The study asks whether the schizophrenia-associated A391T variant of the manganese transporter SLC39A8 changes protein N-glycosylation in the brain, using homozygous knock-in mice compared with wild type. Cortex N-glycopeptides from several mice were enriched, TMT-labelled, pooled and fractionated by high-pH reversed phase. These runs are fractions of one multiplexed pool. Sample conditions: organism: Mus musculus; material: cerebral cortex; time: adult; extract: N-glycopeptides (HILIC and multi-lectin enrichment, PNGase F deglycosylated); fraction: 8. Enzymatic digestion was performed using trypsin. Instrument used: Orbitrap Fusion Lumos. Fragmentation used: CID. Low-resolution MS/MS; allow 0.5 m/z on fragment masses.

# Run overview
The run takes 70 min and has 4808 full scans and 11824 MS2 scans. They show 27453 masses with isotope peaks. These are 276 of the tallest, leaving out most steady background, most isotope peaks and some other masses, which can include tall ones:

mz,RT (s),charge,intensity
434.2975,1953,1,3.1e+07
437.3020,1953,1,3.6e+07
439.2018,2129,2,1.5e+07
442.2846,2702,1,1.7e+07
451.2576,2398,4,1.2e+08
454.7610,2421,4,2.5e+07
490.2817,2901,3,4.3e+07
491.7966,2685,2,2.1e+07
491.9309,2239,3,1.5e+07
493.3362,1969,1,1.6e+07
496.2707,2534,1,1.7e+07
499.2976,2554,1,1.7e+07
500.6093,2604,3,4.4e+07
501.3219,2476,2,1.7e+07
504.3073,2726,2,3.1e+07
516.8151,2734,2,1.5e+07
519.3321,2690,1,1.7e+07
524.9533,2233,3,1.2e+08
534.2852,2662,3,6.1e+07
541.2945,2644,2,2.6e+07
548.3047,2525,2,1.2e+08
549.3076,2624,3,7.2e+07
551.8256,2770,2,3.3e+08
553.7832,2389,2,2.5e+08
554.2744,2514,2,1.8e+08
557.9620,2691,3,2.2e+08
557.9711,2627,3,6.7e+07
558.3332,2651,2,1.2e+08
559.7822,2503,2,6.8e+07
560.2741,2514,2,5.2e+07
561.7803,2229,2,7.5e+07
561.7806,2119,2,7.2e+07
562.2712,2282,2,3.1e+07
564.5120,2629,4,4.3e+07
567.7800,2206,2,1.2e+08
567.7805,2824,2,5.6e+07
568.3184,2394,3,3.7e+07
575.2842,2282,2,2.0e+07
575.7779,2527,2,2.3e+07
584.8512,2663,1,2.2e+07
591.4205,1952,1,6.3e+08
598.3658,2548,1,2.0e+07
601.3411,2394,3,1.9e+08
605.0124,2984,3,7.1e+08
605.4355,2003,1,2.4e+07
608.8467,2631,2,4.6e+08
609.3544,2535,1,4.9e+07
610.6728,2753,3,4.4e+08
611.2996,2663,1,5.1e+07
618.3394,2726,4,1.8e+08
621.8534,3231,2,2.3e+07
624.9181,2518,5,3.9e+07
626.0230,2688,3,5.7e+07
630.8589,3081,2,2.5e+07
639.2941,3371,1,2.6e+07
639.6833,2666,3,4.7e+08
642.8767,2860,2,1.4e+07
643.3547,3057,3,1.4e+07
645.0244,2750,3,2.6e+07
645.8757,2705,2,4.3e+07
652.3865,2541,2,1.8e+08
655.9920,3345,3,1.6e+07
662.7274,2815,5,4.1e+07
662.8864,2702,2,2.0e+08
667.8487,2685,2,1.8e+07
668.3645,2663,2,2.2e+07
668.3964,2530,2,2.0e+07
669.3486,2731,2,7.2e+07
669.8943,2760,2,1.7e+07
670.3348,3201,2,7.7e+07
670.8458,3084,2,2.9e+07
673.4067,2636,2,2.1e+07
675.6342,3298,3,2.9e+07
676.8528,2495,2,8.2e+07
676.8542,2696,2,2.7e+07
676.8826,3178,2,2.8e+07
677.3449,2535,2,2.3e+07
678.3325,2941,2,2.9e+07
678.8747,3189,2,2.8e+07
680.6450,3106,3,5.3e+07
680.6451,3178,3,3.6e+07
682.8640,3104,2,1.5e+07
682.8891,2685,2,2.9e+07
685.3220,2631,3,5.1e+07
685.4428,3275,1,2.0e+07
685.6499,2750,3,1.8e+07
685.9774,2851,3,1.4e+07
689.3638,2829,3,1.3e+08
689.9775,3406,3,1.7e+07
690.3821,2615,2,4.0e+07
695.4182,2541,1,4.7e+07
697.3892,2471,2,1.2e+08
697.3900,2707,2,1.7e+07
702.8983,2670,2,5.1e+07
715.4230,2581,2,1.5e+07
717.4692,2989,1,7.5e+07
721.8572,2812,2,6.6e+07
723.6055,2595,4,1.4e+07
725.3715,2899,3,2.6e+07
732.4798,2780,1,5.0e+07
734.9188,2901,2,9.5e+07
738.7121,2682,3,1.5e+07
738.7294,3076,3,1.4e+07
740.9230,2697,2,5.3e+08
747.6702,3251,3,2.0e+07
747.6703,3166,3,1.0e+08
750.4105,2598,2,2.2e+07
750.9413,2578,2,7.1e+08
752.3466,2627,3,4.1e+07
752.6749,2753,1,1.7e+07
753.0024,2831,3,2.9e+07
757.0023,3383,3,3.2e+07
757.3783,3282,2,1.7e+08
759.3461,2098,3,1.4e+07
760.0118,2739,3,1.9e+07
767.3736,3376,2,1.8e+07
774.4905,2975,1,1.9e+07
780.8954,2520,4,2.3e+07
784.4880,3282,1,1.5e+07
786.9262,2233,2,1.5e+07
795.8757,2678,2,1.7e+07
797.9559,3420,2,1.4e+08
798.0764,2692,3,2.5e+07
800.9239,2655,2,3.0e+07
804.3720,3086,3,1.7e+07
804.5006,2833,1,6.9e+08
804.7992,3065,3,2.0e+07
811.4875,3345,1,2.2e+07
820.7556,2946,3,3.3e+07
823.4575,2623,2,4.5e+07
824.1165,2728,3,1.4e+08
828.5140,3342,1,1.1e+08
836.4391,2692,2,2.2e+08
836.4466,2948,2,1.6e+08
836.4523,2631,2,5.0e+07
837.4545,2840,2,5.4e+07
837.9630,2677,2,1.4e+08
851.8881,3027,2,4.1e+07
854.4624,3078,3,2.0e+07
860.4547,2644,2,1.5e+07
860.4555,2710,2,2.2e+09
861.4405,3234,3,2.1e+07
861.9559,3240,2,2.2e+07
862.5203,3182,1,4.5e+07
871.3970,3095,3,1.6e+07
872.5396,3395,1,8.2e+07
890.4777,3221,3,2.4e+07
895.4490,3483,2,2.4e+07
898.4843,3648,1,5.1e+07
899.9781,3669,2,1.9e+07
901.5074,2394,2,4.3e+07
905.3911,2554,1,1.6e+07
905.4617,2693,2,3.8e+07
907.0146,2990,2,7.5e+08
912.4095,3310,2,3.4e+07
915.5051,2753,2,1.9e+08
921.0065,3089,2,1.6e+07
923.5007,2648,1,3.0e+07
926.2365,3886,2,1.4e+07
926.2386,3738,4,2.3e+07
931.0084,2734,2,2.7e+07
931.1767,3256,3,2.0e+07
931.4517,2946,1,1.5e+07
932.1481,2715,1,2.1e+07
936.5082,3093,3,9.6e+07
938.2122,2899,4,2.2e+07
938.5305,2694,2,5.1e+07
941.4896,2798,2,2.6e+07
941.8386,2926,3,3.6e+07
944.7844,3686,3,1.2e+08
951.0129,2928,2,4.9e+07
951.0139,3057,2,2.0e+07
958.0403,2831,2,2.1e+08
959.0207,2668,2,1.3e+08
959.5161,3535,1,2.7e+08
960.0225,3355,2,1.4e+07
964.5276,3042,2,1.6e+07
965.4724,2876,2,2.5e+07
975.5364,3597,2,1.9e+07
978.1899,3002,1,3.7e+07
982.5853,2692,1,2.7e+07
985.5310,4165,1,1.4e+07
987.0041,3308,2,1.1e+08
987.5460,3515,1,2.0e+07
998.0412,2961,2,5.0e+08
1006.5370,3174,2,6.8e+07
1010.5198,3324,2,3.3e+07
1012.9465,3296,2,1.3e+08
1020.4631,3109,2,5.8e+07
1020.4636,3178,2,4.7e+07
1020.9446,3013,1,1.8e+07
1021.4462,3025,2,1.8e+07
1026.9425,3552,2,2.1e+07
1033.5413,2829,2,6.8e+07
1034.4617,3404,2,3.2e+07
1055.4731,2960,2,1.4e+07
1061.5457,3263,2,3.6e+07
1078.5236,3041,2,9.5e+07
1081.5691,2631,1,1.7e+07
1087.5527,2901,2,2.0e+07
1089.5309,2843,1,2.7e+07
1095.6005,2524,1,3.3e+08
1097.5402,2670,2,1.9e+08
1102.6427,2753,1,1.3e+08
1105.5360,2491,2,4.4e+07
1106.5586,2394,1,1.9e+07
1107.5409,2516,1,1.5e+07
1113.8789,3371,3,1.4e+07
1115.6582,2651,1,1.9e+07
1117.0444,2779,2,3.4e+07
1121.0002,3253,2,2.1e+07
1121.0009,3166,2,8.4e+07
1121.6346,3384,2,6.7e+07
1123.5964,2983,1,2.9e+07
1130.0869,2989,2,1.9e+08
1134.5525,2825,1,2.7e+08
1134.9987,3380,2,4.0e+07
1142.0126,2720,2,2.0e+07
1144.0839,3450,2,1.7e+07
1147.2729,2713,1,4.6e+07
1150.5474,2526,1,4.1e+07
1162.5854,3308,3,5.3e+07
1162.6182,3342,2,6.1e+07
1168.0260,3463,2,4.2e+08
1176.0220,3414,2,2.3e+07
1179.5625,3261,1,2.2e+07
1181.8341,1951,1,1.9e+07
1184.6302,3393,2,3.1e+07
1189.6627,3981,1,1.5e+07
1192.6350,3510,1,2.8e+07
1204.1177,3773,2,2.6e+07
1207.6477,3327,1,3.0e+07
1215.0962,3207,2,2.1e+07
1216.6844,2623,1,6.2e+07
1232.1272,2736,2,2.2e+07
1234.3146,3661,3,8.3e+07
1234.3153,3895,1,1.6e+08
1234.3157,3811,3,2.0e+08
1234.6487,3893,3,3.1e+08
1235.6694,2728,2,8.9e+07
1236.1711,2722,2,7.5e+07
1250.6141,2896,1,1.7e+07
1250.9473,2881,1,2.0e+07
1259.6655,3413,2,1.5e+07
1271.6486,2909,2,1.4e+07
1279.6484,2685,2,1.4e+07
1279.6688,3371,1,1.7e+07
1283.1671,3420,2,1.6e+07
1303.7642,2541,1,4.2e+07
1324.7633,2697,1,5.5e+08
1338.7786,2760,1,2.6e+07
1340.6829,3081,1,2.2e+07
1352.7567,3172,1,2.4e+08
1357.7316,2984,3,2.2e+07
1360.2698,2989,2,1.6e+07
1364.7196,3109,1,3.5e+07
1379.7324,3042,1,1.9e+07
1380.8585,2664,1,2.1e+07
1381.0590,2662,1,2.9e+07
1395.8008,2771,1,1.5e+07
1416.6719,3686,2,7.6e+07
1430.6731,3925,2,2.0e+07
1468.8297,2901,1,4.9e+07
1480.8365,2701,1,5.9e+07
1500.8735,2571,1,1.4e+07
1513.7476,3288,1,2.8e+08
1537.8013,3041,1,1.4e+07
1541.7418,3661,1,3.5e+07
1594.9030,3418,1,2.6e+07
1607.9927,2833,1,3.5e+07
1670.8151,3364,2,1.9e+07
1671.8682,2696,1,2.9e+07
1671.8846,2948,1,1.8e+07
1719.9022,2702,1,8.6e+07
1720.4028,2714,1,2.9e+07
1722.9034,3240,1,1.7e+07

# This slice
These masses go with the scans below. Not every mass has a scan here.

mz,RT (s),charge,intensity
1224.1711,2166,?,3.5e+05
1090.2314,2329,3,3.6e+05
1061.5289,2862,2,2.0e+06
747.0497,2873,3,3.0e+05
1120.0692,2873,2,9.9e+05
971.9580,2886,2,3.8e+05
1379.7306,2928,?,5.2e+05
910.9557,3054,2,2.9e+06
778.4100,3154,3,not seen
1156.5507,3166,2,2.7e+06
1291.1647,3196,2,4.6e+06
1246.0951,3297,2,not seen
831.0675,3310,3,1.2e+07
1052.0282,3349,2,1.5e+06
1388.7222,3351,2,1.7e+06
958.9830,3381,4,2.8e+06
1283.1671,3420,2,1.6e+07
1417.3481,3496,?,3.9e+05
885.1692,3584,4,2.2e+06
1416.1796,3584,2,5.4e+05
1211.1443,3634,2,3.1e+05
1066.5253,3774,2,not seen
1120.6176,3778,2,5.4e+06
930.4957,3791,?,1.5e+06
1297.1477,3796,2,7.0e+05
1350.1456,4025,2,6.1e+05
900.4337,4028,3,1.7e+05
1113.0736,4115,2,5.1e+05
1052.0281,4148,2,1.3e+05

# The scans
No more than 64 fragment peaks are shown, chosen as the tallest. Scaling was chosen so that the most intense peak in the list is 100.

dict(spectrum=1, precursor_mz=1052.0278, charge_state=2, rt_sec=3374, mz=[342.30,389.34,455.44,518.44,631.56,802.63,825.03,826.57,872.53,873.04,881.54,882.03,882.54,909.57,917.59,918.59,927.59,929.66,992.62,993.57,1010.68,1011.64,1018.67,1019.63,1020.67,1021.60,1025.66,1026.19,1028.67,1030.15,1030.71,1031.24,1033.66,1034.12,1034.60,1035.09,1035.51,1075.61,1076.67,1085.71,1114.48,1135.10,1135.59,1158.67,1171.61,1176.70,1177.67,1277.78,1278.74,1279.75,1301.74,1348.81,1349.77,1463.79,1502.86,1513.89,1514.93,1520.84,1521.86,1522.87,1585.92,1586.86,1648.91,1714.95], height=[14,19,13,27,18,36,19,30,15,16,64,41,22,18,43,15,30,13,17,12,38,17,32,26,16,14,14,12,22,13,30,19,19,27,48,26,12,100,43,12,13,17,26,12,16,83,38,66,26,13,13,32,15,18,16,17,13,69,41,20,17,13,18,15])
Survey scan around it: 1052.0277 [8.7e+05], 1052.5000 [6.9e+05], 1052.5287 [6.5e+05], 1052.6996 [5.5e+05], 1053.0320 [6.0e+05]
Possible sequences:
* DLILQGDATTGTDGNLELTR: 99%
Fragment assignments:
b3 342.30
y3 389.34
b4 455.44
y4 518.44
y5 631.56
y7 802.63
y16^2 825.03
b8 826.57
y17^2 881.54
b9-H2O 909.57
y8 917.59
y8 iso1 918.59
b9 927.59
b10-H2O 1010.68
y9 1018.67
y9 iso1 1019.63
b10 1028.67
y10 1075.61
y10 iso1 1076.67
b11 1085.71
y11-H2O 1158.67
y11 1176.70
y11 iso1 1177.67
y12 1277.78
y12 iso1 1278.74
b13 1301.74
y13 1348.81
y13 iso1 1349.77
y14 1463.79
y15-H2O 1502.86
y15 1520.84
y15 iso1 1521.86
b16 1585.92
b16 iso1 1586.86
y16 1648.91
b17 1714.95

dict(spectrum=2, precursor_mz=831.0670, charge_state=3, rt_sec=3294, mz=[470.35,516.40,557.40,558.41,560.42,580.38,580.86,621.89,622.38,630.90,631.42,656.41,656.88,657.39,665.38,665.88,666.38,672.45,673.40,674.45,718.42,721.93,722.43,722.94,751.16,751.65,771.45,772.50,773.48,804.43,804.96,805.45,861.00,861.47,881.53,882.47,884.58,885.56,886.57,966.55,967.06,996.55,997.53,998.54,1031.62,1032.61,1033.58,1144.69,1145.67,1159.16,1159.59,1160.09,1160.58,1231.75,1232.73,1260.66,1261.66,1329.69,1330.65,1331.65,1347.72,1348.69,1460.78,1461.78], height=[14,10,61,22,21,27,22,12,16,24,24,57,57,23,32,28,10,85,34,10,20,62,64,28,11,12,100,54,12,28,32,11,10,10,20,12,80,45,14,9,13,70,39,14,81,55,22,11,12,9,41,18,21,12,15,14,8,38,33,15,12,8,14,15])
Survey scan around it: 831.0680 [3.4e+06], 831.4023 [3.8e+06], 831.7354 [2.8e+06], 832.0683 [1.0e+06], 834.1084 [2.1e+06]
Possible sequences:
* [+229.1629]-NTDGTYN[+0.9840]YTSLFLVN[+0.9840]SSAHR: 85%
* [+229.1629]-N[+0.9840]TDGTYNYTSLFLVN[+0.9840]SSAHR: 5%
The fragments leave the site open.
Fragment assignments (first sequence):
y4 470.35
y9^2 516.40
y5 557.40
y5 iso1 558.41
b3 560.42
b10-H2O^2 665.38
y6 672.45
y6 iso1 673.40
b5 718.42
b11-H2O^2 721.93
y7 771.45
y7 iso1 772.50
b12^2 804.43
b13^2 861.00
b6 881.53
b6 iso1 882.47
y8 884.58
y8 iso1 885.56
y17^2 966.55
b7 996.55
b7 iso1 997.53
y9 1031.62
y9 iso1 1032.61
y10 1144.69
b19^2 1159.16
b8 1159.59
y11 1231.75
b9 1260.66
b9 iso1 1261.66
b10-H2O 1329.69
b10-H2O iso1 1330.65
b10 1347.72
b10 iso1 1348.69
b11 1460.78
b11 iso1 1461.78

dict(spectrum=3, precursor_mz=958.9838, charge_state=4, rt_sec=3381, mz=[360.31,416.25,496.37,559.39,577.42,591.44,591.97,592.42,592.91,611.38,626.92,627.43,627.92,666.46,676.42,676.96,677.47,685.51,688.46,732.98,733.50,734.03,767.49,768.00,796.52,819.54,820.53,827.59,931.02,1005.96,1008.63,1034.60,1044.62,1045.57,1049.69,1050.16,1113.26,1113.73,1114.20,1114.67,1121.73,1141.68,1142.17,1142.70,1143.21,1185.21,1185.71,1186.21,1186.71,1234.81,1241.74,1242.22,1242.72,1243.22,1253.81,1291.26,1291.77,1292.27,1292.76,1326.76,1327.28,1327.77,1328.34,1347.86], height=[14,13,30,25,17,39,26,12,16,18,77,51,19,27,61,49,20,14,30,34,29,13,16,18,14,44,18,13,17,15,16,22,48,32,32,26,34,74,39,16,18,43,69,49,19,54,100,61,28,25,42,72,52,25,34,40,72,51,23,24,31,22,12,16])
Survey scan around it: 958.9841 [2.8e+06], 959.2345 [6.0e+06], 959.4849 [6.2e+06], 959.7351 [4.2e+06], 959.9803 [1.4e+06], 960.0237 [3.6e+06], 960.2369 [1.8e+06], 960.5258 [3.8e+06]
Possible sequences:
* [+229.1629]-VDDEMPQHAVLSGPN[+0.9840]LFINNLNK[+229.1629]TDN[+0.9840]GTYR: 40%
* [+229.1629]-VDDEMPQHAVLSGPNLFINNLN[+0.9840]K[+229.1629]TDN[+0.9840]GTYR: 20%
* [+229.1629]-VDDEMPQHAVLSGPNLFIN[+0.9840]NLNK[+229.1629]TDN[+0.9840]GTYR: 15%
* [+229.1629]-VDDEMPQHAVLSGPNLFINN[+0.9840]LNK[+229.1629]TDN[+0.9840]GTYR: 15%
The fragments leave the site open.
Fragment assignments (first sequence):
a2 416.25
y4 496.37
b3 559.39
b8^2 591.44
y5 611.38
b9^2 626.92
b10^2 676.42
b4 688.46
b11^2 732.98
b5 819.54
b5 iso1 820.53
y7 827.59
b7 1044.62
b7 iso1 1045.57
y17^2 1113.26
y18^2 1141.68
y19^2 1185.21
y20^2 1241.74
y21^2 1291.26
y22^2 1326.76

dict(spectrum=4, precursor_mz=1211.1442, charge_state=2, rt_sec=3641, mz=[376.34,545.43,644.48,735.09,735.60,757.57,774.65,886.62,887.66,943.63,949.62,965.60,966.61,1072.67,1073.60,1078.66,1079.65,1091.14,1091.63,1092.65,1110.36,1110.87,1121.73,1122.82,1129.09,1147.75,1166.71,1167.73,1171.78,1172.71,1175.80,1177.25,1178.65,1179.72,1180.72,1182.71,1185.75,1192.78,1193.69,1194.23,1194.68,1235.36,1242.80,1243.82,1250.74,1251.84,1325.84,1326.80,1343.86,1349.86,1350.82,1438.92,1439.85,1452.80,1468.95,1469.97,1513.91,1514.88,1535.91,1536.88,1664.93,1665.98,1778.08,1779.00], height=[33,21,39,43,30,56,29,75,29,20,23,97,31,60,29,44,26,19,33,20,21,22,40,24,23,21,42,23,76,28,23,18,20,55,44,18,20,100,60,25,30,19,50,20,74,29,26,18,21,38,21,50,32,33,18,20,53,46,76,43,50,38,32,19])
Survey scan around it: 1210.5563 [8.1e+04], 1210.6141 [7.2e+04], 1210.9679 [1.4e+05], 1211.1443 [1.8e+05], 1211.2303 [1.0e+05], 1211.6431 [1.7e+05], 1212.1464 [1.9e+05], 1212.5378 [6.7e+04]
Possible sequences:
* [+229.1629]-DVTVIEGEVATISC[+57.0215]QVN[+0.9840]K[+229.1629]: 75%
* [+229.1629]-DVTVIEGEVATISC[+57.0215]Q[+0.9840]VNK[+229.1629]: 15%
The fragments leave the site open.
Fragment assignments (first sequence):
y1 376.34
b3 545.43
b4 644.48
b5 757.57
b6 886.62
b6 iso1 887.66
b7 943.63
y6 965.60
y6 iso1 966.61
b8 1072.67
b8 iso1 1073.60
y7 1078.66
y7 iso1 1079.65
b9 1171.78
b9 iso1 1172.71
y8 1179.72
y8 iso1 1180.72
b10 1242.80
b10 iso1 1243.82
y9 1250.74
y9 iso1 1251.84
b11-H2O 1325.84
b11-H2O iso1 1326.80
b11 1343.86
y10 1349.86
y10 iso1 1350.82
b12-H2O 1438.92
b12-H2O iso1 1439.85
y12 1535.91
y12 iso1 1536.88
y13 1664.93
y13 iso1 1665.98
y14 1778.08
y14 iso1 1779.00

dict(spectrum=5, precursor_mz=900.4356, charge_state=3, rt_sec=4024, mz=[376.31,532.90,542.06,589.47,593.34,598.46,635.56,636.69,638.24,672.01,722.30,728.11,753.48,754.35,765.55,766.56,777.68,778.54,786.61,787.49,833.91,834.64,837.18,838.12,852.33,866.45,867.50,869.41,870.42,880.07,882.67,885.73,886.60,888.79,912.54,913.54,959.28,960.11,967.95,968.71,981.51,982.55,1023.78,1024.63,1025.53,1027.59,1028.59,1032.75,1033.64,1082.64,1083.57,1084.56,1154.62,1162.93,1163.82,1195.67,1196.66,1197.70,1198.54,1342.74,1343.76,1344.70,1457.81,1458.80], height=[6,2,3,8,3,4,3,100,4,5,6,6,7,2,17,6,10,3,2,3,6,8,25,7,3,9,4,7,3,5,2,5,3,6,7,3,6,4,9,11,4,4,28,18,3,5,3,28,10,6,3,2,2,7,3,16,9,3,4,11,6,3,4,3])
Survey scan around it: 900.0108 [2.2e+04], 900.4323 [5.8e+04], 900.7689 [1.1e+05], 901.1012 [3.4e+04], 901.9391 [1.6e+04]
Possible sequences:
* [+229.1629]-N[+0.9840]C[+57.0215]TFIDTLFDNTDFEPYK[+229.1629]: 95%
Fragment assignments:
y1 376.31
y3 636.69
b9^2 672.01
b4 753.48
b4 iso1 754.35
y4 765.55
y4 iso1 766.56
b11-H2O^2 777.68
b11^2 786.61
b12^2 837.18
b5 866.45
b5 iso1 867.50
y5 912.54
y5 iso1 913.54
b14^2 967.95
b6 981.51
b15-H2O^2 1023.78
y6 1027.59
y6 iso1 1028.59
b15^2 1032.75
b7 1082.64
b7 iso1 1083.57
b8 1195.67
b8 iso1 1196.66
b9 1342.74
b9 iso1 1343.76
b10 1457.81
b10 iso1 1458.80

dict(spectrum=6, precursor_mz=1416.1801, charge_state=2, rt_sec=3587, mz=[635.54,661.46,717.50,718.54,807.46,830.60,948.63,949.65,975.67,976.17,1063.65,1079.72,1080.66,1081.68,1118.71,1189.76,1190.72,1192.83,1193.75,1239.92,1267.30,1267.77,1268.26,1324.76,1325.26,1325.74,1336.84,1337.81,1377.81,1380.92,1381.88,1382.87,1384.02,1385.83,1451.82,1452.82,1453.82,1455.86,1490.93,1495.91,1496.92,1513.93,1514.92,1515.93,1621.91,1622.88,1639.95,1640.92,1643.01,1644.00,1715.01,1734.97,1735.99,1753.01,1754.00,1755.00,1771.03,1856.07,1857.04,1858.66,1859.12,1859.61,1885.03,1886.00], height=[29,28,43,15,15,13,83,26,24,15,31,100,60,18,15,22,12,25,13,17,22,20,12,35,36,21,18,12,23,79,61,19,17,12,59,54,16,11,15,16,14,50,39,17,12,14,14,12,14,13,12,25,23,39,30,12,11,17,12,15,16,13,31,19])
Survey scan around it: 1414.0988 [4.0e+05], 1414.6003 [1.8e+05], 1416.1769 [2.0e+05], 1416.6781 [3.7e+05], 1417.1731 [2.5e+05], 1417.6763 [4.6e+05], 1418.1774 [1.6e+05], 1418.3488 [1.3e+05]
Possible sequences:
* [+229.1629]-TEAADLC[+57.0215]QAFN[+0.9840]STLPTMDQMK[+229.1629]: 90%
Fragment assignments:
y3 635.54
b5 717.50
b5 iso1 718.54
b6 830.60
y7 1079.72
y7 iso1 1080.66
b8 1118.71
b9 1189.76
b9 iso1 1190.72
y8 1192.83
y8 iso1 1193.75
b10 1336.84
b10 iso1 1337.81
y10 1380.92
y10 iso1 1381.88
b11 1451.82
b11 iso1 1452.82
y11 1495.91
y11 iso1 1496.92
b13-H2O 1621.91
b13-NH3 1622.88
b13 1639.95
b13 iso1 1640.92
y12 1643.01
y12 iso1 1644.00
b14-H2O 1734.97
b14 1753.01
b14 iso1 1754.00

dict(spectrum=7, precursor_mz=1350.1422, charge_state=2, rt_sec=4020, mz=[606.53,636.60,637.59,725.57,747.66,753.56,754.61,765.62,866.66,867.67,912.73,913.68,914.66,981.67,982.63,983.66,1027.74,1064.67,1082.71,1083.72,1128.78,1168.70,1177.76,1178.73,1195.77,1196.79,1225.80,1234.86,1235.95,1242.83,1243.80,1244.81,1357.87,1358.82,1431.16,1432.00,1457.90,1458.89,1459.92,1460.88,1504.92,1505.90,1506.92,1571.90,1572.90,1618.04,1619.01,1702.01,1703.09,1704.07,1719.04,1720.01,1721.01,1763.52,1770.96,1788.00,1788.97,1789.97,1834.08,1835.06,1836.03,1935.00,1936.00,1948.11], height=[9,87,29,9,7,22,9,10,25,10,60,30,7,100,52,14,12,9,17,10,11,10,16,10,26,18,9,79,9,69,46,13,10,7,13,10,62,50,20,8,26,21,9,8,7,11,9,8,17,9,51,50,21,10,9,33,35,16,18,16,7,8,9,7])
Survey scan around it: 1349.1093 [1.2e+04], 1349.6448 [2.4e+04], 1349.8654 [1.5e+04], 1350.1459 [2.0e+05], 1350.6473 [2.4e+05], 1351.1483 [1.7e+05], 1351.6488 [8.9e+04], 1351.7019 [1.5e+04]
Same neutral mass as scan 5, in a different charge state and at about the same time. The peaks in common include scan 5's b6, b7, b8, b10, y3, y4, y5 and y6.
Possible sequences:
* [+229.1629]-N[+0.9840]C[+57.0215]TFIDTLFDNTDFEPYK[+229.1629]: 90%
Fragment assignments:
b3 606.53
y3 636.60
y3 iso1 637.59
a4 725.57
y4-H2O 747.66
b4 753.56
b4 iso1 754.61
y4 765.62
b5 866.66
b5 iso1 867.67
y5 912.73
y5 iso1 913.68
b6 981.67
b6 iso1 982.63
y6 1027.74
b7-H2O 1064.67
b7 1082.71
b7 iso1 1083.72
y7 1128.78
b8-H2O 1177.76
b8 1195.77
b8 iso1 1196.79
y8-NH3 1225.80
y8 1242.83
y8 iso1 1243.80
y9 1357.87
y9 iso1 1358.82
b10 1457.90
b10 iso1 1458.89
y10 1504.92
y10 iso1 1505.90
b11 1571.90
b11 iso1 1572.90
y11 1618.04
y11 iso1 1619.01
y12-NH3 1702.01
y12 1719.04
y12 iso1 1720.01
b13-NH3 1770.96
b13 1788.00
b13 iso1 1788.97
y13 1834.08
y13 iso1 1835.06
b14 1935.00
b14 iso1 1936.00

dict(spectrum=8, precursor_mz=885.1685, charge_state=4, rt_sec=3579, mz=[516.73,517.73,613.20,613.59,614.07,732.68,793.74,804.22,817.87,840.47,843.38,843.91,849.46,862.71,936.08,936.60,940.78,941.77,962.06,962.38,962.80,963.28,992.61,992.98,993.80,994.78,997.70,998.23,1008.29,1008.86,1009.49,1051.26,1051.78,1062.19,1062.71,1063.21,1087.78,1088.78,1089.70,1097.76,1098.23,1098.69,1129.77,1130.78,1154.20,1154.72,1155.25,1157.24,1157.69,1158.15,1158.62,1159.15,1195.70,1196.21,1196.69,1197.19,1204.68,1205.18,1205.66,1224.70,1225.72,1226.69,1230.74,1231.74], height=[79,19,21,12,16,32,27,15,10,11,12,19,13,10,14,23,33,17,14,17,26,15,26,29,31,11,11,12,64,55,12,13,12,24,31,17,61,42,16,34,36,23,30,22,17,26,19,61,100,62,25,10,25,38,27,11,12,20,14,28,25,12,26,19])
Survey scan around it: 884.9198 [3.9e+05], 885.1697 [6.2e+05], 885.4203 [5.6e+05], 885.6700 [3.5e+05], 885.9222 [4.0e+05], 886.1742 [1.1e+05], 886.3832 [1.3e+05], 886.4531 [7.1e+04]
Possible sequences:
* [+229.1629]-AGNSAYFFHPDNQEDAEAITHLFTDVQNR picked at isotope +1: 35%
* [+229.1629]-AGNSAYFFHPDN[+0.9840]QEDAEAITHLFTDVQNR: 30%
* [+229.1629]-AGN[+0.9840]SAYFFHPDNQEDAEAITHLFTDVQNR: 15%
Fragment assignments (first sequence):
y4 516.73
y4 iso1 517.73
b9^2 613.20
y6 732.68
b6 793.74
b7 940.78
b7 iso1 941.77
b15^2 962.38
y8 992.61
b16^2 997.70
b25^3 1008.29
y18^2 1051.26
b17^2 1062.19
b8 1087.78
b8 iso1 1088.78
b18^2 1097.76
y9 1129.77
y9 iso1 1130.78
b19^2 1154.20
y20^2 1157.24
b9 1224.70
y10 1230.74
y10 iso1 1231.74

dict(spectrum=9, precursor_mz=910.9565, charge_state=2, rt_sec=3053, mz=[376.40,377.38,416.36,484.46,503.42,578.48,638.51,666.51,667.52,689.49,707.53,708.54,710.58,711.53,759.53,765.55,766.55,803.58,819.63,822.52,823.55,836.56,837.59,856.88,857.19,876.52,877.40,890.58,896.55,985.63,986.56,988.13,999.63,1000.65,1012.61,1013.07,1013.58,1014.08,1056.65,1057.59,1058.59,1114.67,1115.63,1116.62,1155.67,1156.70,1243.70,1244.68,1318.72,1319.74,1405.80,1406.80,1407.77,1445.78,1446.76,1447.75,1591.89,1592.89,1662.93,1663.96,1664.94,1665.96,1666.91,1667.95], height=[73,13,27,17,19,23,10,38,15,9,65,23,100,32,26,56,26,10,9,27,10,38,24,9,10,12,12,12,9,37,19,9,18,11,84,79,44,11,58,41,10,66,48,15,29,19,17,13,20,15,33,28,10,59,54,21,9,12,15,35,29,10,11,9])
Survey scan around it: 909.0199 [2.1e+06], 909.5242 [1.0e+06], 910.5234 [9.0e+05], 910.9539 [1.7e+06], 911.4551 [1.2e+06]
Possible sequences:
* [+229.1629]-WSYVAYN[+0.9840]ESDK[+229.1629]: 99%
Fragment assignments:
y1 376.40
y1 iso1 377.38
b1 416.36
y6-H2O^2 484.46
b2 503.42
y3 578.48
a3 638.51
b3 666.51
b3 iso1 667.52
y4-H2O 689.49
y4 707.53
y4 iso1 708.54
b4 765.55
b4 iso1 766.55
y5 822.52
y5 iso1 823.55
b5 836.56
b5 iso1 837.59
y6 985.63
y6 iso1 986.56
b6 999.63
b6 iso1 1000.65
y7 1056.65
y7 iso1 1057.59
b7 1114.67
b7 iso1 1115.63
y8 1155.67
y8 iso1 1156.70
b8 1243.70
b8 iso1 1244.68
y9 1318.72
y9 iso1 1319.74
y10 1405.80
y10 iso1 1406.80
b10 1445.78
b10 iso1 1446.76

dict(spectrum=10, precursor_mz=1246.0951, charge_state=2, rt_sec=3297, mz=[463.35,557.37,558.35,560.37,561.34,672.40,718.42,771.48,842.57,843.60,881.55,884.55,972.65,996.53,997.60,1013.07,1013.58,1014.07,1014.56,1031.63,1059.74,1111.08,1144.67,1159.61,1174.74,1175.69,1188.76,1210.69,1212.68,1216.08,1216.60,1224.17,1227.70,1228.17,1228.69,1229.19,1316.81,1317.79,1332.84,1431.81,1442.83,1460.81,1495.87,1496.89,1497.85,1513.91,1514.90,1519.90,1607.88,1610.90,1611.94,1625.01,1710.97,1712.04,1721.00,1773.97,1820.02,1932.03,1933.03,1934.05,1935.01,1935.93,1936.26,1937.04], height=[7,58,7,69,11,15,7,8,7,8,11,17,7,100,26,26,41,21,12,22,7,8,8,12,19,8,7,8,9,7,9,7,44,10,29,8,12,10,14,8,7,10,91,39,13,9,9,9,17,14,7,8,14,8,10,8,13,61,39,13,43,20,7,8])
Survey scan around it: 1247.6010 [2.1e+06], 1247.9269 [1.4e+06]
The same neutral mass as scan 2, at another charge and at about the same time. Shared peaks include that scan's b8, b11, y5, y6, y7, y8, y9 and y10.
Possible sequences:
* [+229.1629]-NTDGTYN[+0.9840]YTSLFLVN[+0.9840]SSAHR: 99%
Fragment assignments:
y5 557.37
y5 iso1 558.35
b3 560.37
b3 iso1 561.34
y6 672.40
b5 718.42
y7 771.48
b6 881.55
y8 884.55
b7 996.53
b7 iso1 997.60
y9-H2O 1013.58
y9 1031.63
y10 1144.67
b8 1159.61
y12 1332.84
b11-H2O 1442.83
b11 1460.81
y13 1495.87
y13 iso1 1496.89
b12 1607.88
y14 1610.90
y14 iso1 1611.94
b13 1721.00
y15 1773.97
b14 1820.02
y17 1932.03
y17 iso1 1933.03
b15 1935.01
b15 iso1 1935.93

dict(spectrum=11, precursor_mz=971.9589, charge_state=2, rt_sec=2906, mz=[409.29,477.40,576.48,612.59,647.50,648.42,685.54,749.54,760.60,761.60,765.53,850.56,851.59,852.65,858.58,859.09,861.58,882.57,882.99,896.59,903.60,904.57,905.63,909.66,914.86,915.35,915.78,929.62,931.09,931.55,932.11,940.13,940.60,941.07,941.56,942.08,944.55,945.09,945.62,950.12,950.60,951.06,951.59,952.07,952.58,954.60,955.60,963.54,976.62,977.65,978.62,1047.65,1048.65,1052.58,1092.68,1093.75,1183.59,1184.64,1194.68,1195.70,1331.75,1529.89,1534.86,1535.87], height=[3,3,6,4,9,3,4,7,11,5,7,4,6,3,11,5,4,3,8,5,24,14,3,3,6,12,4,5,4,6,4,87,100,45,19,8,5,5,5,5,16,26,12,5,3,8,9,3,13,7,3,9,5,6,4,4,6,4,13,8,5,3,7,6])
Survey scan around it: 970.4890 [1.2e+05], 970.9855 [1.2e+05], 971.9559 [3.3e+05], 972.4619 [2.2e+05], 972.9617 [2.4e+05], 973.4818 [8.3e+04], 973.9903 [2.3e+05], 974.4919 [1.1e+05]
Possible sequences:
* [+229.1629]-SC[+57.0215]VAITDAFPQN[+0.9840]M[+15.9949]SR: 65%
* [+229.1629]-SC[+57.0215]VAITDAFPQ[+0.9840]NM[+15.9949]SR: 10%
The fragments leave the site open.
Fragment assignments (first sequence):
y3 409.29
b2 477.40
b3 576.48
b4 647.50
b4 iso1 648.42
y6 749.54
b5 760.60
b5 iso1 761.60
b6 861.58
y7 896.59
y8-NH3 950.60
b7 976.62
b7 iso1 977.65
b8 1047.65
b8 iso1 1048.65
y10 1183.59
y10 iso1 1184.64
b9 1194.68
b9 iso1 1195.70
b12 1534.86
b12 iso1 1535.87

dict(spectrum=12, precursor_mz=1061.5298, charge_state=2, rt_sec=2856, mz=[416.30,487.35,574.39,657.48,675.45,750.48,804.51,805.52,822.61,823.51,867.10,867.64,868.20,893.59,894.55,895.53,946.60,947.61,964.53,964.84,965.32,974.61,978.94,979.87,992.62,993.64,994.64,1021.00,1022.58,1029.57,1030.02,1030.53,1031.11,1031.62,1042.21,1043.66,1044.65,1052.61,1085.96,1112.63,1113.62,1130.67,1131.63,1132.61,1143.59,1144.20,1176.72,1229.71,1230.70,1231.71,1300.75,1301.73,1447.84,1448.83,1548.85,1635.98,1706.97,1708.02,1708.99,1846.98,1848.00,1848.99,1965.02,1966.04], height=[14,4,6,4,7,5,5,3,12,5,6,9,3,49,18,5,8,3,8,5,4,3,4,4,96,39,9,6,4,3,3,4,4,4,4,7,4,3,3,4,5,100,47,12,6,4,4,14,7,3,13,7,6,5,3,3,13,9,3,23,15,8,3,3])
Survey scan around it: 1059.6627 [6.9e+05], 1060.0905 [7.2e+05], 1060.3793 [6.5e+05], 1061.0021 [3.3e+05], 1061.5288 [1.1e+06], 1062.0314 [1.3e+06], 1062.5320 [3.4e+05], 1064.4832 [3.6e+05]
Possible sequences:
* [+229.1629]-AN[+0.9840]ASTFAVPSPVSNSADTR: 98%
Fragment assignments:
b2 416.30
b3 487.35
b4 574.39
b5-H2O 657.48
b5 675.45
y7 750.48
b6-H2O 804.51
b6 822.61
b6 iso1 823.51
b7 893.59
b7 iso1 894.55
y9 946.60
y9 iso1 947.61
a8 964.53
b8-H2O 974.61
b8 992.62
b8 iso1 993.64
prec-H2O^2 1052.61
y11-H2O 1112.63
y11-NH3 1113.62
y11 1130.67
y11 iso1 1131.63
b10 1176.72
y12 1229.71
y12 iso1 1230.70
y13 1300.75
y13 iso1 1301.73
y14 1447.84
y14 iso1 1448.83
y15 1548.85
y16 1635.98
y17 1706.97
y17 iso1 1708.02
b17 1846.98
b17 iso1 1848.00

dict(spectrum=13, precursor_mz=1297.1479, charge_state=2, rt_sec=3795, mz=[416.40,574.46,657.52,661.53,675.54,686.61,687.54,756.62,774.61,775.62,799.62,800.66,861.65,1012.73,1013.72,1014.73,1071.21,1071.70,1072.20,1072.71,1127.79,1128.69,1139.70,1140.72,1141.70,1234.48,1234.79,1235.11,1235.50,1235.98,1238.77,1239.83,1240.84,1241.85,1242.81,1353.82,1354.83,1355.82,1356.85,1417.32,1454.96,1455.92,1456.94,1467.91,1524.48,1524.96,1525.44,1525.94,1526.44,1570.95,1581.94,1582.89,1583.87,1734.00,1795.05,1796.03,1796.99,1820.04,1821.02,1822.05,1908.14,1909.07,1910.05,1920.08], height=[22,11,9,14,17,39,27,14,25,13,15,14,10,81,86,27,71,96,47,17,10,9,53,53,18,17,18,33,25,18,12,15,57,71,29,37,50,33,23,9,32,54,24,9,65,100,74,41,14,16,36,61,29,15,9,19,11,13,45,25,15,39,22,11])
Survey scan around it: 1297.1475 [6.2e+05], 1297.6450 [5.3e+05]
Possible sequences:
* [+229.1629]-ADSATVSYDVDLDNVLPEWVR: 99%
Fragment assignments:
b2 416.40
b4 574.46
b5-H2O 657.52
b5 675.54
y5 686.61
b6-H2O 756.62
b6 774.61
b6 iso1 775.62
y6 799.62
b7 861.65
y8 1012.73
y9 1127.79
b9 1139.70
b10 1238.77
y10 1240.84
b11 1353.82
y11 1355.82
y11 iso1 1356.85
y12 1454.96
b13 1581.94
b15 1795.05
y15 1820.04
b16 1908.14

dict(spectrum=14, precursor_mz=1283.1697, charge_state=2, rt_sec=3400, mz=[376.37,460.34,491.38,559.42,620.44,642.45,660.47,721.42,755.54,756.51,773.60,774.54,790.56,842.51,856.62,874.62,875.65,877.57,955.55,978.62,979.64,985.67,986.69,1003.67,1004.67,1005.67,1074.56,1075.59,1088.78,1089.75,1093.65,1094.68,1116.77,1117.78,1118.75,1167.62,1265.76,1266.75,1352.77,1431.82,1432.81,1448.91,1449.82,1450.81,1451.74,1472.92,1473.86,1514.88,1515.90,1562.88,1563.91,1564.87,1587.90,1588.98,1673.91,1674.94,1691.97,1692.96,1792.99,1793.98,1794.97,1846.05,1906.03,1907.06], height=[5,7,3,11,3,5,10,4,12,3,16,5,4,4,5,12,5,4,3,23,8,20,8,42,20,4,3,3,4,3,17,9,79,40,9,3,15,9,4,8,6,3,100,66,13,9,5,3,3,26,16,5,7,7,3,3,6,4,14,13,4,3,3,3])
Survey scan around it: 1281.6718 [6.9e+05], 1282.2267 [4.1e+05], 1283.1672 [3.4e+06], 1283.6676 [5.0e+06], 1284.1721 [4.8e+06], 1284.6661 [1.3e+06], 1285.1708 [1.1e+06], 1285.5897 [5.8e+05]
Possible sequences:
* [+229.1629]-MVVTLTELPSGN[+0.9840]DTSGLEN[+0.9840]K[+229.1629]: 98%
Fragment assignments:
y1 376.37
b2 460.34
y2 491.38
b3 559.42
y3 620.44
b4-H2O 642.45
b4 660.47
b5-H2O 755.54
b5 773.60
b5 iso1 774.54
y5 790.56
b6-H2O 856.62
b6 874.62
b6 iso1 875.65
y6 877.57
y7 978.62
y7 iso1 979.64
b7-H2O 985.67
b7 1003.67
b7 iso1 1004.67
y8-H2O 1075.59
a8 1088.78
y8 1093.65
y8 iso1 1094.68
b8 1116.77
b8 iso1 1117.78
y10 1265.76
y10 iso1 1266.75
y11 1352.77
y12-H2O 1431.82
y12 1449.82
y12 iso1 1450.81
b12 1472.92
b12 iso1 1473.86
y13 1562.88
y13 iso1 1563.91
b13 1587.90
b13 iso1 1588.98
y14-H2O 1673.91
y14 1691.97
y14 iso1 1692.96
y15 1792.99
y15 iso1 1793.98
y16 1906.03
y16 iso1 1907.06

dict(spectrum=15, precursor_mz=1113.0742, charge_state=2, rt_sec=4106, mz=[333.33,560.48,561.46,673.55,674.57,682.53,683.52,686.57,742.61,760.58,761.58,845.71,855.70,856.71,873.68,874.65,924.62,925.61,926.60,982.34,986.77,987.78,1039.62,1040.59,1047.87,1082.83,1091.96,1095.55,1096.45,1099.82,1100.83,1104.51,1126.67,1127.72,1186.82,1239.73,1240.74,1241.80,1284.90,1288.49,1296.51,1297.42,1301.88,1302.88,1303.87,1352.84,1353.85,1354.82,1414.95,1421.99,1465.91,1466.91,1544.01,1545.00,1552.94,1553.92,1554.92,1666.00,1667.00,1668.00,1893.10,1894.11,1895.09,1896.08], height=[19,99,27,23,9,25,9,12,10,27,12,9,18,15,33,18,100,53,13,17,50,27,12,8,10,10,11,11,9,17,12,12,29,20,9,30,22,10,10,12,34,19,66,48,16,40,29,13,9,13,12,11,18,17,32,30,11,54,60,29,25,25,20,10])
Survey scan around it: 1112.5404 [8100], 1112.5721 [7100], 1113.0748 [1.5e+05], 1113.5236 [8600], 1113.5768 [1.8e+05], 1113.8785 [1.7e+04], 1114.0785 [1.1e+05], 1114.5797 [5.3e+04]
Possible sequences:
* [+229.1629]-TNN[+0.9840]ISILLSDLEFSDTGR: 85%
* [+229.1629]-TN[+0.9840]NISILLSDLEFSDTGR: 15%
The fragments leave the site open.
Fragment assignments (first sequence):
y3 333.33
b3 560.48
b3 iso1 561.46
b4 673.55
b4 iso1 674.57
y6 682.53
y6 iso1 683.52
b5-H2O 742.61
b5 760.58
b5 iso1 761.58
a6 845.71
b6-H2O 855.70
b6 873.68
b6 iso1 874.65
y8 924.62
y8 iso1 925.61
b7 986.77
b7 iso1 987.78
y9 1039.62
y9 iso1 1040.59
b8-NH3 1082.83
b8 1099.82
b8 iso1 1100.83
prec-H2O^2 1104.51
y10 1126.67
y10 iso1 1127.72
b9 1186.82
y11 1239.73
y11 iso1 1240.74
b10-NH3 1284.90
b10 1301.88
b10 iso1 1302.88
y12 1352.84
y12 iso1 1353.85
b11 1414.95
y13 1465.91
y13 iso1 1466.91
b12 1544.01
b12 iso1 1545.00
y14 1552.94
y14 iso1 1553.92
y15 1666.00
y15 iso1 1667.00
b15 1893.10
b15 iso1 1894.11
y17 1895.09
y17 iso1 1896.08

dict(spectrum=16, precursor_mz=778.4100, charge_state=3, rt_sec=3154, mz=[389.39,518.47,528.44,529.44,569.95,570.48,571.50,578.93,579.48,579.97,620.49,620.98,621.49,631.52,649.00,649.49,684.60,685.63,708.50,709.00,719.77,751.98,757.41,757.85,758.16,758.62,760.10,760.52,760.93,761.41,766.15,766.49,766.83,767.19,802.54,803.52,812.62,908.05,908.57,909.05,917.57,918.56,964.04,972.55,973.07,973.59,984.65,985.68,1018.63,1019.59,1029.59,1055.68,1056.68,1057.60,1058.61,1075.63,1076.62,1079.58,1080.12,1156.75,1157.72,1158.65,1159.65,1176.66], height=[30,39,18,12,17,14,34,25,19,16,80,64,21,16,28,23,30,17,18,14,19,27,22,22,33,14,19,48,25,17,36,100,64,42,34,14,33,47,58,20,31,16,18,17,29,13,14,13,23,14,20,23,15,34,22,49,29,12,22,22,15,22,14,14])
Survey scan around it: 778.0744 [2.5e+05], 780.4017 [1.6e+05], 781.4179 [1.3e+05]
Possible sequences:
* [+229.1629]-DLILQGDATTGTDGNLELTR picked at isotope +1: 99%
Fragment assignments:
y3 389.39
y4 518.47
b3 571.50
b10-H2O^2 620.49
y5 631.52
b11-H2O^2 649.00
b4 684.60
b4 iso1 685.63
b12^2 708.50
y15^2 760.93
b13^2 766.15
y7 802.54
y7 iso1 803.52
b5 812.62
b16^2 908.05
y8 917.57
y8 iso1 918.56
b17^2 972.55
b7 984.65
y9 1018.63
y9 iso1 1019.59
b8 1055.68
b8 iso1 1056.68
y10 1075.63
y10 iso1 1076.62
b19^2 1079.58
b9 1156.75
b9 iso1 1157.72
y11 1176.66

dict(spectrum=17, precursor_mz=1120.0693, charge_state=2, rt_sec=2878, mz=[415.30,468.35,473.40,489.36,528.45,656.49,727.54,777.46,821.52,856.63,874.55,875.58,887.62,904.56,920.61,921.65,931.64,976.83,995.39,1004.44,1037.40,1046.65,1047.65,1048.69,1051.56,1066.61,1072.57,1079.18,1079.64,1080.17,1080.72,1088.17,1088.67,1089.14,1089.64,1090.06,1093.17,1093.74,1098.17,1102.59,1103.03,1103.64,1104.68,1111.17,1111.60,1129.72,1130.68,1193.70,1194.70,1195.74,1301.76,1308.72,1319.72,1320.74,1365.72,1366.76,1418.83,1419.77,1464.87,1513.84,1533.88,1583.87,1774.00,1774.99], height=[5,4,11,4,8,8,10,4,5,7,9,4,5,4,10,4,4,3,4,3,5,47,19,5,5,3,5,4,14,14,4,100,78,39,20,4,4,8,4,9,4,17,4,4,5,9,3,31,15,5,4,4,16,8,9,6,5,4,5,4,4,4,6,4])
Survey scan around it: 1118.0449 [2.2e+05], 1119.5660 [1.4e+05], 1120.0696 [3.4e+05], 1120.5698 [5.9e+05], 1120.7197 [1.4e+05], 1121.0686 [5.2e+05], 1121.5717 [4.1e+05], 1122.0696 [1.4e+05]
Possible sequences:
* [+229.1629]-NAIQAFGN[+0.9840]GTDVNM[+15.9949]SPK[+229.1629]: 98%
Fragment assignments:
b2 415.30
y2 473.40
b3 528.45
b4 656.49
b5 727.54
y5 821.52
b6-H2O 856.63
b6 874.55
b6 iso1 875.58
y6 920.61
y6 iso1 921.65
b7 931.64
b8 1046.65
b8 iso1 1047.65
b9 1103.64
b9 iso1 1104.68
prec-H2O^2 1111.17
y9 1193.70
y9 iso1 1194.70
b11-H2O 1301.76
y10 1308.72
b11 1319.72
b11 iso1 1320.74
y11 1365.72
y11 iso1 1366.76
b12 1418.83
b12 iso1 1419.77
y13 1583.87

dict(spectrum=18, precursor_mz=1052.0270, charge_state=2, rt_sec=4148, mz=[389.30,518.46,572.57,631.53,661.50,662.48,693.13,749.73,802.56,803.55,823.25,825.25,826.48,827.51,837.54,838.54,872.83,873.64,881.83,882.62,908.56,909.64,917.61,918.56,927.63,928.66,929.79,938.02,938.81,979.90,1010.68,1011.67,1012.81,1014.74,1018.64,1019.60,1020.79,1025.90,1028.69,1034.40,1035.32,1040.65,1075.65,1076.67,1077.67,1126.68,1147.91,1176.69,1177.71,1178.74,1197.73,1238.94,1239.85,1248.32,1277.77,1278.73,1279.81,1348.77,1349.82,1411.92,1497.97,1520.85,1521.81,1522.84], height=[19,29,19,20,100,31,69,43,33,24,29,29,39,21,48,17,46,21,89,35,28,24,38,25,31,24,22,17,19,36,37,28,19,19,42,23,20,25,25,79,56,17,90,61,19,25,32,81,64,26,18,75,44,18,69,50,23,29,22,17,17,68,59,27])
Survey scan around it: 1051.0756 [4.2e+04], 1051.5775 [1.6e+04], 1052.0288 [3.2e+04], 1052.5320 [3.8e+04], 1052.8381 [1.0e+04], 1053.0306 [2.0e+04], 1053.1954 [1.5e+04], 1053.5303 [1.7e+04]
Same precursor as scan 1, but 13 min later. The peaks in common include that scan's y9, y10, y11, y12, y13, y15, y16^2 and y17^2.
Possible sequences:
* DLILQGDATTGTDGNLELTR: 99%
Fragment assignments:
y3 389.30
y4 518.46
y5 631.53
y7 802.56
y16^2 825.25
b8 826.48
b8 iso1 827.51
y17^2 881.83
y8 917.61
y8 iso1 918.56
b9 927.63
y18^2 938.02
y9 1018.64
y9 iso1 1019.60
b10 1028.69
y10 1075.65
y10 iso1 1076.67
y11 1176.69
y11 iso1 1177.71
y12 1277.77
y12 iso1 1278.73
y13 1348.77
y13 iso1 1349.82
y15 1520.85
y15 iso1 1521.81

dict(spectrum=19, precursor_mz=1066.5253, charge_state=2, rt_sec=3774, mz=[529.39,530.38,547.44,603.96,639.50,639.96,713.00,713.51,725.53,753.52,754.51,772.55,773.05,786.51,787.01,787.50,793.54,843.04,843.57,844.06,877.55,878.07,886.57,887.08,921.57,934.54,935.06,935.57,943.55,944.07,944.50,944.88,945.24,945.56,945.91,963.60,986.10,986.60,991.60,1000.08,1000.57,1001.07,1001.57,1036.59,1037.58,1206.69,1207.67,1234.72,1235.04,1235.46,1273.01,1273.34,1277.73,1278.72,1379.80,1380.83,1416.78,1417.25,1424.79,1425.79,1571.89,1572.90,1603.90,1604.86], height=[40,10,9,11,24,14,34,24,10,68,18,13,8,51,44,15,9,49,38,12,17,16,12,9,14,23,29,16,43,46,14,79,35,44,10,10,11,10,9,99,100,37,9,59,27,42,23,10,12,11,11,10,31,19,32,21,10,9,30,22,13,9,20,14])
Possible sequences:
* [+229.1629]-SPDSHPADGIAFFISNID: 99%
Fragment assignments:
b3 529.39
b3 iso1 530.38
b9^2 547.44
b10^2 603.96
b11^2 639.50
b12^2 713.00
a5 725.53
b5 753.52
b5 iso1 754.51
b13^2 786.51
b14^2 843.04
b15^2 886.57
b7 921.57
b16^2 943.55
b17^2 1000.08
b8 1036.59
b8 iso1 1037.58
b10 1206.69
b10 iso1 1207.67
b11 1277.73
b11 iso1 1278.72
y13 1379.80
y13 iso1 1380.83
b12 1424.79
b12 iso1 1425.79
b13 1571.89
b13 iso1 1572.90
y15 1603.90
y15 iso1 1604.86

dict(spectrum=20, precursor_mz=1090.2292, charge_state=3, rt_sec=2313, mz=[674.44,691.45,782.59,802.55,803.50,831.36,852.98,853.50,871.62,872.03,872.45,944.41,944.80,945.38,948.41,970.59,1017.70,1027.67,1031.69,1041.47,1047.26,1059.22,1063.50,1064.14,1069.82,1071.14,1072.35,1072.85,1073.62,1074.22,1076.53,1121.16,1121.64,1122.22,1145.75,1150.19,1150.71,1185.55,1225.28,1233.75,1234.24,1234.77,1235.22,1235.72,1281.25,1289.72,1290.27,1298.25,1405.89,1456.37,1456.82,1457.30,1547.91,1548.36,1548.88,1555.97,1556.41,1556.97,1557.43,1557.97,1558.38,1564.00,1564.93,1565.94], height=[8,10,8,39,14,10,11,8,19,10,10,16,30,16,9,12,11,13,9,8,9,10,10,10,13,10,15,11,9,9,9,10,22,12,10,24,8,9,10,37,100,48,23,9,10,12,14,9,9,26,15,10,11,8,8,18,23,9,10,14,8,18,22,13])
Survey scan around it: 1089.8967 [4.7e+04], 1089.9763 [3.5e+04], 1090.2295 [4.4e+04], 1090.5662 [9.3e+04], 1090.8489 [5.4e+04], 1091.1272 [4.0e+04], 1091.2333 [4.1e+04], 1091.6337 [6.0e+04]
Possible sequences:
* [+229.1629]-QTSQQPAGPPAQQRPPPQGGPPQ[+0.9840]PGPGPQR: 50%
* [+229.1629]-QTSQQPAGPPAQQRPPPQGGPPQPGPGPQ[+0.9840]R: 15%
* [+229.1629]-QTSQQPAGPPAQQRPPPQ[+0.9840]GGPPQPGPGPQR: 10%
The fragments leave the site open.
Fragment assignments (first sequence):
b4 674.44
y7-NH3 691.45
b5 802.55
b5 iso1 803.50
b7 970.59
b8 1027.67
y10 1031.69
y22^2 1121.64
y12 1145.75
y23^2 1150.19
y25^2 1234.24
b23^2 1281.25
y26^2 1298.25
y28^2 1405.89
y29^2 1456.37
y16 1564.93
y16 iso1 1565.94

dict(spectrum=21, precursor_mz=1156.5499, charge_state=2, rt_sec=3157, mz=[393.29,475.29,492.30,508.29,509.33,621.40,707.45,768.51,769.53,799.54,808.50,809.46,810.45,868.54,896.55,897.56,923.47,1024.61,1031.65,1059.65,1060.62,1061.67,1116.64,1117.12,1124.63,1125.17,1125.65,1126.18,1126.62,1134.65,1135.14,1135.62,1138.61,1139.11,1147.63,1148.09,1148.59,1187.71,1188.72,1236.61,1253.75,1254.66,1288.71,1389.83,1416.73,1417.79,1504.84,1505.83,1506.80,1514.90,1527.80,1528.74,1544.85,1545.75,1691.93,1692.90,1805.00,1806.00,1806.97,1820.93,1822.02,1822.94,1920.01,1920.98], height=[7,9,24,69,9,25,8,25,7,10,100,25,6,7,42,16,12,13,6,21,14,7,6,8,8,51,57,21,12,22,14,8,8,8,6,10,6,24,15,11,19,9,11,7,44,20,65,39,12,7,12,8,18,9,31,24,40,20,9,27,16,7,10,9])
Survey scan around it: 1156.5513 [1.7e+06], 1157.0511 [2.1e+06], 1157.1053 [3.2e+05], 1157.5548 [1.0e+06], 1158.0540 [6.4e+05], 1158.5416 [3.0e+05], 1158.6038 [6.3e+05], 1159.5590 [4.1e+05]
Possible sequences:
* [+229.1629]-YDIFQYQTTN[+0.9840]TTNPGYR: 98%
Fragment assignments:
b1 393.29
y4-NH3 475.29
y4 492.30
b2 508.29
b2 iso1 509.33
b3 621.40
y6 707.45
b4 768.51
b4 iso1 769.53
y7 808.50
y7 iso1 809.46
a5 868.54
b5 896.55
b5 iso1 897.56
y8 923.47
y9 1024.61
a6 1031.65
b6 1059.65
b6 iso1 1060.62
y10 1125.65
prec-H2O^2 1147.63
b7 1187.71
b7 iso1 1188.72
y11-NH3 1236.61
y11 1253.75
y11 iso1 1254.66
b8 1288.71
b9 1389.83
y12 1416.73
y12 iso1 1417.79
b10 1504.84
b10 iso1 1505.83
y13-NH3 1527.80
y13-NH3 iso1 1528.74
y13 1544.85
y13 iso1 1545.75
y14 1691.93
y14 iso1 1692.90
y15 1805.00
y15 iso1 1806.00
b13 1820.93
b13 iso1 1822.02
y16 1920.01
y16 iso1 1920.98

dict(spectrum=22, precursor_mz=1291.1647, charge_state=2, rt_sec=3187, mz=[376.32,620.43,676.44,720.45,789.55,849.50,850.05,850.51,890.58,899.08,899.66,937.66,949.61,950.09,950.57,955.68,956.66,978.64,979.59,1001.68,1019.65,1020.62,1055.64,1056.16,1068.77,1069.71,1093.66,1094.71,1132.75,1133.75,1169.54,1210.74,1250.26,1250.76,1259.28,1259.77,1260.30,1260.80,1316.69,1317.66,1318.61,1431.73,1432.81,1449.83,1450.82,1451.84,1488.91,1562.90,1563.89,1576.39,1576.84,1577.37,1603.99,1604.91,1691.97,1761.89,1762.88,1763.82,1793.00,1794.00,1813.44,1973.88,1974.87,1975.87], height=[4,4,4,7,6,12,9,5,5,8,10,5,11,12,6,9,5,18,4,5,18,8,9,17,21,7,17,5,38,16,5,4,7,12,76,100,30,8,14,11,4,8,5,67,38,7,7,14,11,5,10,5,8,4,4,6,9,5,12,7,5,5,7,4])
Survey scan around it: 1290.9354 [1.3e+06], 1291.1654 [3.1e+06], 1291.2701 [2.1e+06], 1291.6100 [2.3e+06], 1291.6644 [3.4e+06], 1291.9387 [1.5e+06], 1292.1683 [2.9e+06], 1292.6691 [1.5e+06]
Relative to scan 14, this peptide measures about 15.99 Da heavier. Recurring here: scan 14's y1, y3, y7, y8, y12, y13, y14 and y15. Shifted by that mass: that scan's b4 to 676.44, b5 to 789.55, b6 to 890.58, b7 to 1019.65, b8 to 1132.75.
Possible sequences:
* [+229.1629]-M[+15.9949]VVTLTELPSGN[+0.9840]DTSGLEN[+0.9840]K[+229.1629]: 95%
Fragment assignments:
y1 376.32
y3 620.43
b4 676.44
b5 789.55
b6 890.58
y7 978.64
y7 iso1 979.59
b7-H2O 1001.68
b7 1019.65
b7 iso1 1020.62
y8 1093.66
y8 iso1 1094.71
b8 1132.75
b8 iso1 1133.75
b10 1316.69
b10 iso1 1317.66
y12-H2O 1431.73
y12 1449.83
y12 iso1 1450.82
b12 1488.91
y13 1562.90
y13 iso1 1563.89
b13 1603.99
b13 iso1 1604.91
y14 1691.97
y15 1793.00
y15 iso1 1794.00

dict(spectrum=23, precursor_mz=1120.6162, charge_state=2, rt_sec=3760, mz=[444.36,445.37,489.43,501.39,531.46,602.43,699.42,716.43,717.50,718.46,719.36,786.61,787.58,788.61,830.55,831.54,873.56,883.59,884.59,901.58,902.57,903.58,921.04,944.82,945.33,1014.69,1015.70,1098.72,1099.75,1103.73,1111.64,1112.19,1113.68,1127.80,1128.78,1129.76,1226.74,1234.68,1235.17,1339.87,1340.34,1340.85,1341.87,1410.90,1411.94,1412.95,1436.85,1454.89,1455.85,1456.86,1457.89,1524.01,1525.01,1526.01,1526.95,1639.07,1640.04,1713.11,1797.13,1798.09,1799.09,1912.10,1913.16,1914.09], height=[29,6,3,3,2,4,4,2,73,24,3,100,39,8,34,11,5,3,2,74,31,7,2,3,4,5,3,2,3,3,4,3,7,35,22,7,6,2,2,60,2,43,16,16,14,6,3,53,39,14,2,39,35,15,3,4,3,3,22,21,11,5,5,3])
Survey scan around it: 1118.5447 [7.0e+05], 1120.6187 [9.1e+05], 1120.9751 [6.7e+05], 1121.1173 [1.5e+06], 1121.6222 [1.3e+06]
Possible sequences:
* [+229.1629]-VN[+0.9840]GTDLAPDLLN[+0.9840]GSQLILR: 98%
Fragment assignments:
b2 444.36
b2 iso1 445.37
b3 501.39
b4 602.43
b5-H2O 699.42
b5 717.50
b5 iso1 718.46
y7 786.61
y7 iso1 787.58
b6 830.55
b6 iso1 831.54
a7 873.56
y8 or b7 901.58
y9 1014.69
y9 iso1 1015.70
prec-H2O^2 1111.64
b9 1113.68
y10 1127.80
y10 iso1 1128.78
b10 1226.74
y12 1339.87
y13 1410.90
y13 iso1 1411.94
b12-H2O 1436.85
b12 1454.89
b12 iso1 1455.85
y14 1524.01
y14 iso1 1525.01
y15 1639.07
y15 iso1 1640.04
y17 1797.13
y17 iso1 1798.09
y18 1912.10
y18 iso1 1913.16

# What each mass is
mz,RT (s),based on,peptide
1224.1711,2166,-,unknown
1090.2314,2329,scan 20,[+229.1629]-QTSQQPAGPPAQQRPPPQGGPPQ[+0.9840]PGPGPQR (uncertain)
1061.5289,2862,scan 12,[+229.1629]-AN[+0.9840]ASTFAVPSPVSNSADTR
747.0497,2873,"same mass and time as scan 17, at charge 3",[+229.1629]-NAIQAFGN[+0.9840]GTDVNM[+15.9949]SPK[+229.1629]
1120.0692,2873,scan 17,[+229.1629]-NAIQAFGN[+0.9840]GTDVNM[+15.9949]SPK[+229.1629]
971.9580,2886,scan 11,[+229.1629]-SC[+57.0215]VAITDAFPQN[+0.9840]M[+15.9949]SR (uncertain)
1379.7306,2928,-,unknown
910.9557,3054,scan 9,[+229.1629]-WSYVAYN[+0.9840]ESDK[+229.1629]
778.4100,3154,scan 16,[+229.1629]-DLILQGDATTGTDGNLELTR picked at isotope +1
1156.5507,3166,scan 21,[+229.1629]-YDIFQYQTTN[+0.9840]TTNPGYR
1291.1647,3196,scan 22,[+229.1629]-M[+15.9949]VVTLTELPSGN[+0.9840]DTSGLEN[+0.9840]K[+229.1629]
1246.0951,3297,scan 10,[+229.1629]-NTDGTYN[+0.9840]YTSLFLVN[+0.9840]SSAHR
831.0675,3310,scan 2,[+229.1629]-NTDGTYN[+0.9840]YTSLFLVN[+0.9840]SSAHR (site uncertain)
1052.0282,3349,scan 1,DLILQGDATTGTDGNLELTR
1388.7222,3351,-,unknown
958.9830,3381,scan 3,[+229.1629]-VDDEMPQHAVLSGPN[+0.9840]LFINNLNK[+229.1629]TDN[+0.9840]GTYR (site uncertain)
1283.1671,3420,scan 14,[+229.1629]-MVVTLTELPSGN[+0.9840]DTSGLEN[+0.9840]K[+229.1629]
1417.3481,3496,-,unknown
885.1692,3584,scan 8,[+229.1629]-AGNSAYFFHPDNQEDAEAITHLFTDVQNR picked at isotope +1 (only a guess)
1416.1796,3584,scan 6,[+229.1629]-TEAADLC[+57.0215]QAFN[+0.9840]STLPTMDQMK[+229.1629]
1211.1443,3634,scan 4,[+229.1629]-DVTVIEGEVATISC[+57.0215]QVN[+0.9840]K[+229.1629] (site uncertain)
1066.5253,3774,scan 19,[+229.1629]-SPDSHPADGIAFFISNID
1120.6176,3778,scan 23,[+229.1629]-VN[+0.9840]GTDLAPDLLN[+0.9840]GSQLILR
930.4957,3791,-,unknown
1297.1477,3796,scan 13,[+229.1629]-ADSATVSYDVDLDNVLPEWVR
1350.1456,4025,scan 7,[+229.1629]-N[+0.9840]C[+57.0215]TFIDTLFDNTDFEPYK[+229.1629]
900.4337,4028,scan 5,[+229.1629]-N[+0.9840]C[+57.0215]TFIDTLFDNTDFEPYK[+229.1629]
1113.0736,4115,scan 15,[+229.1629]-TNN[+0.9840]ISILLSDLEFSDTGR (site uncertain)
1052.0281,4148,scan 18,DLILQGDATTGTDGNLELTR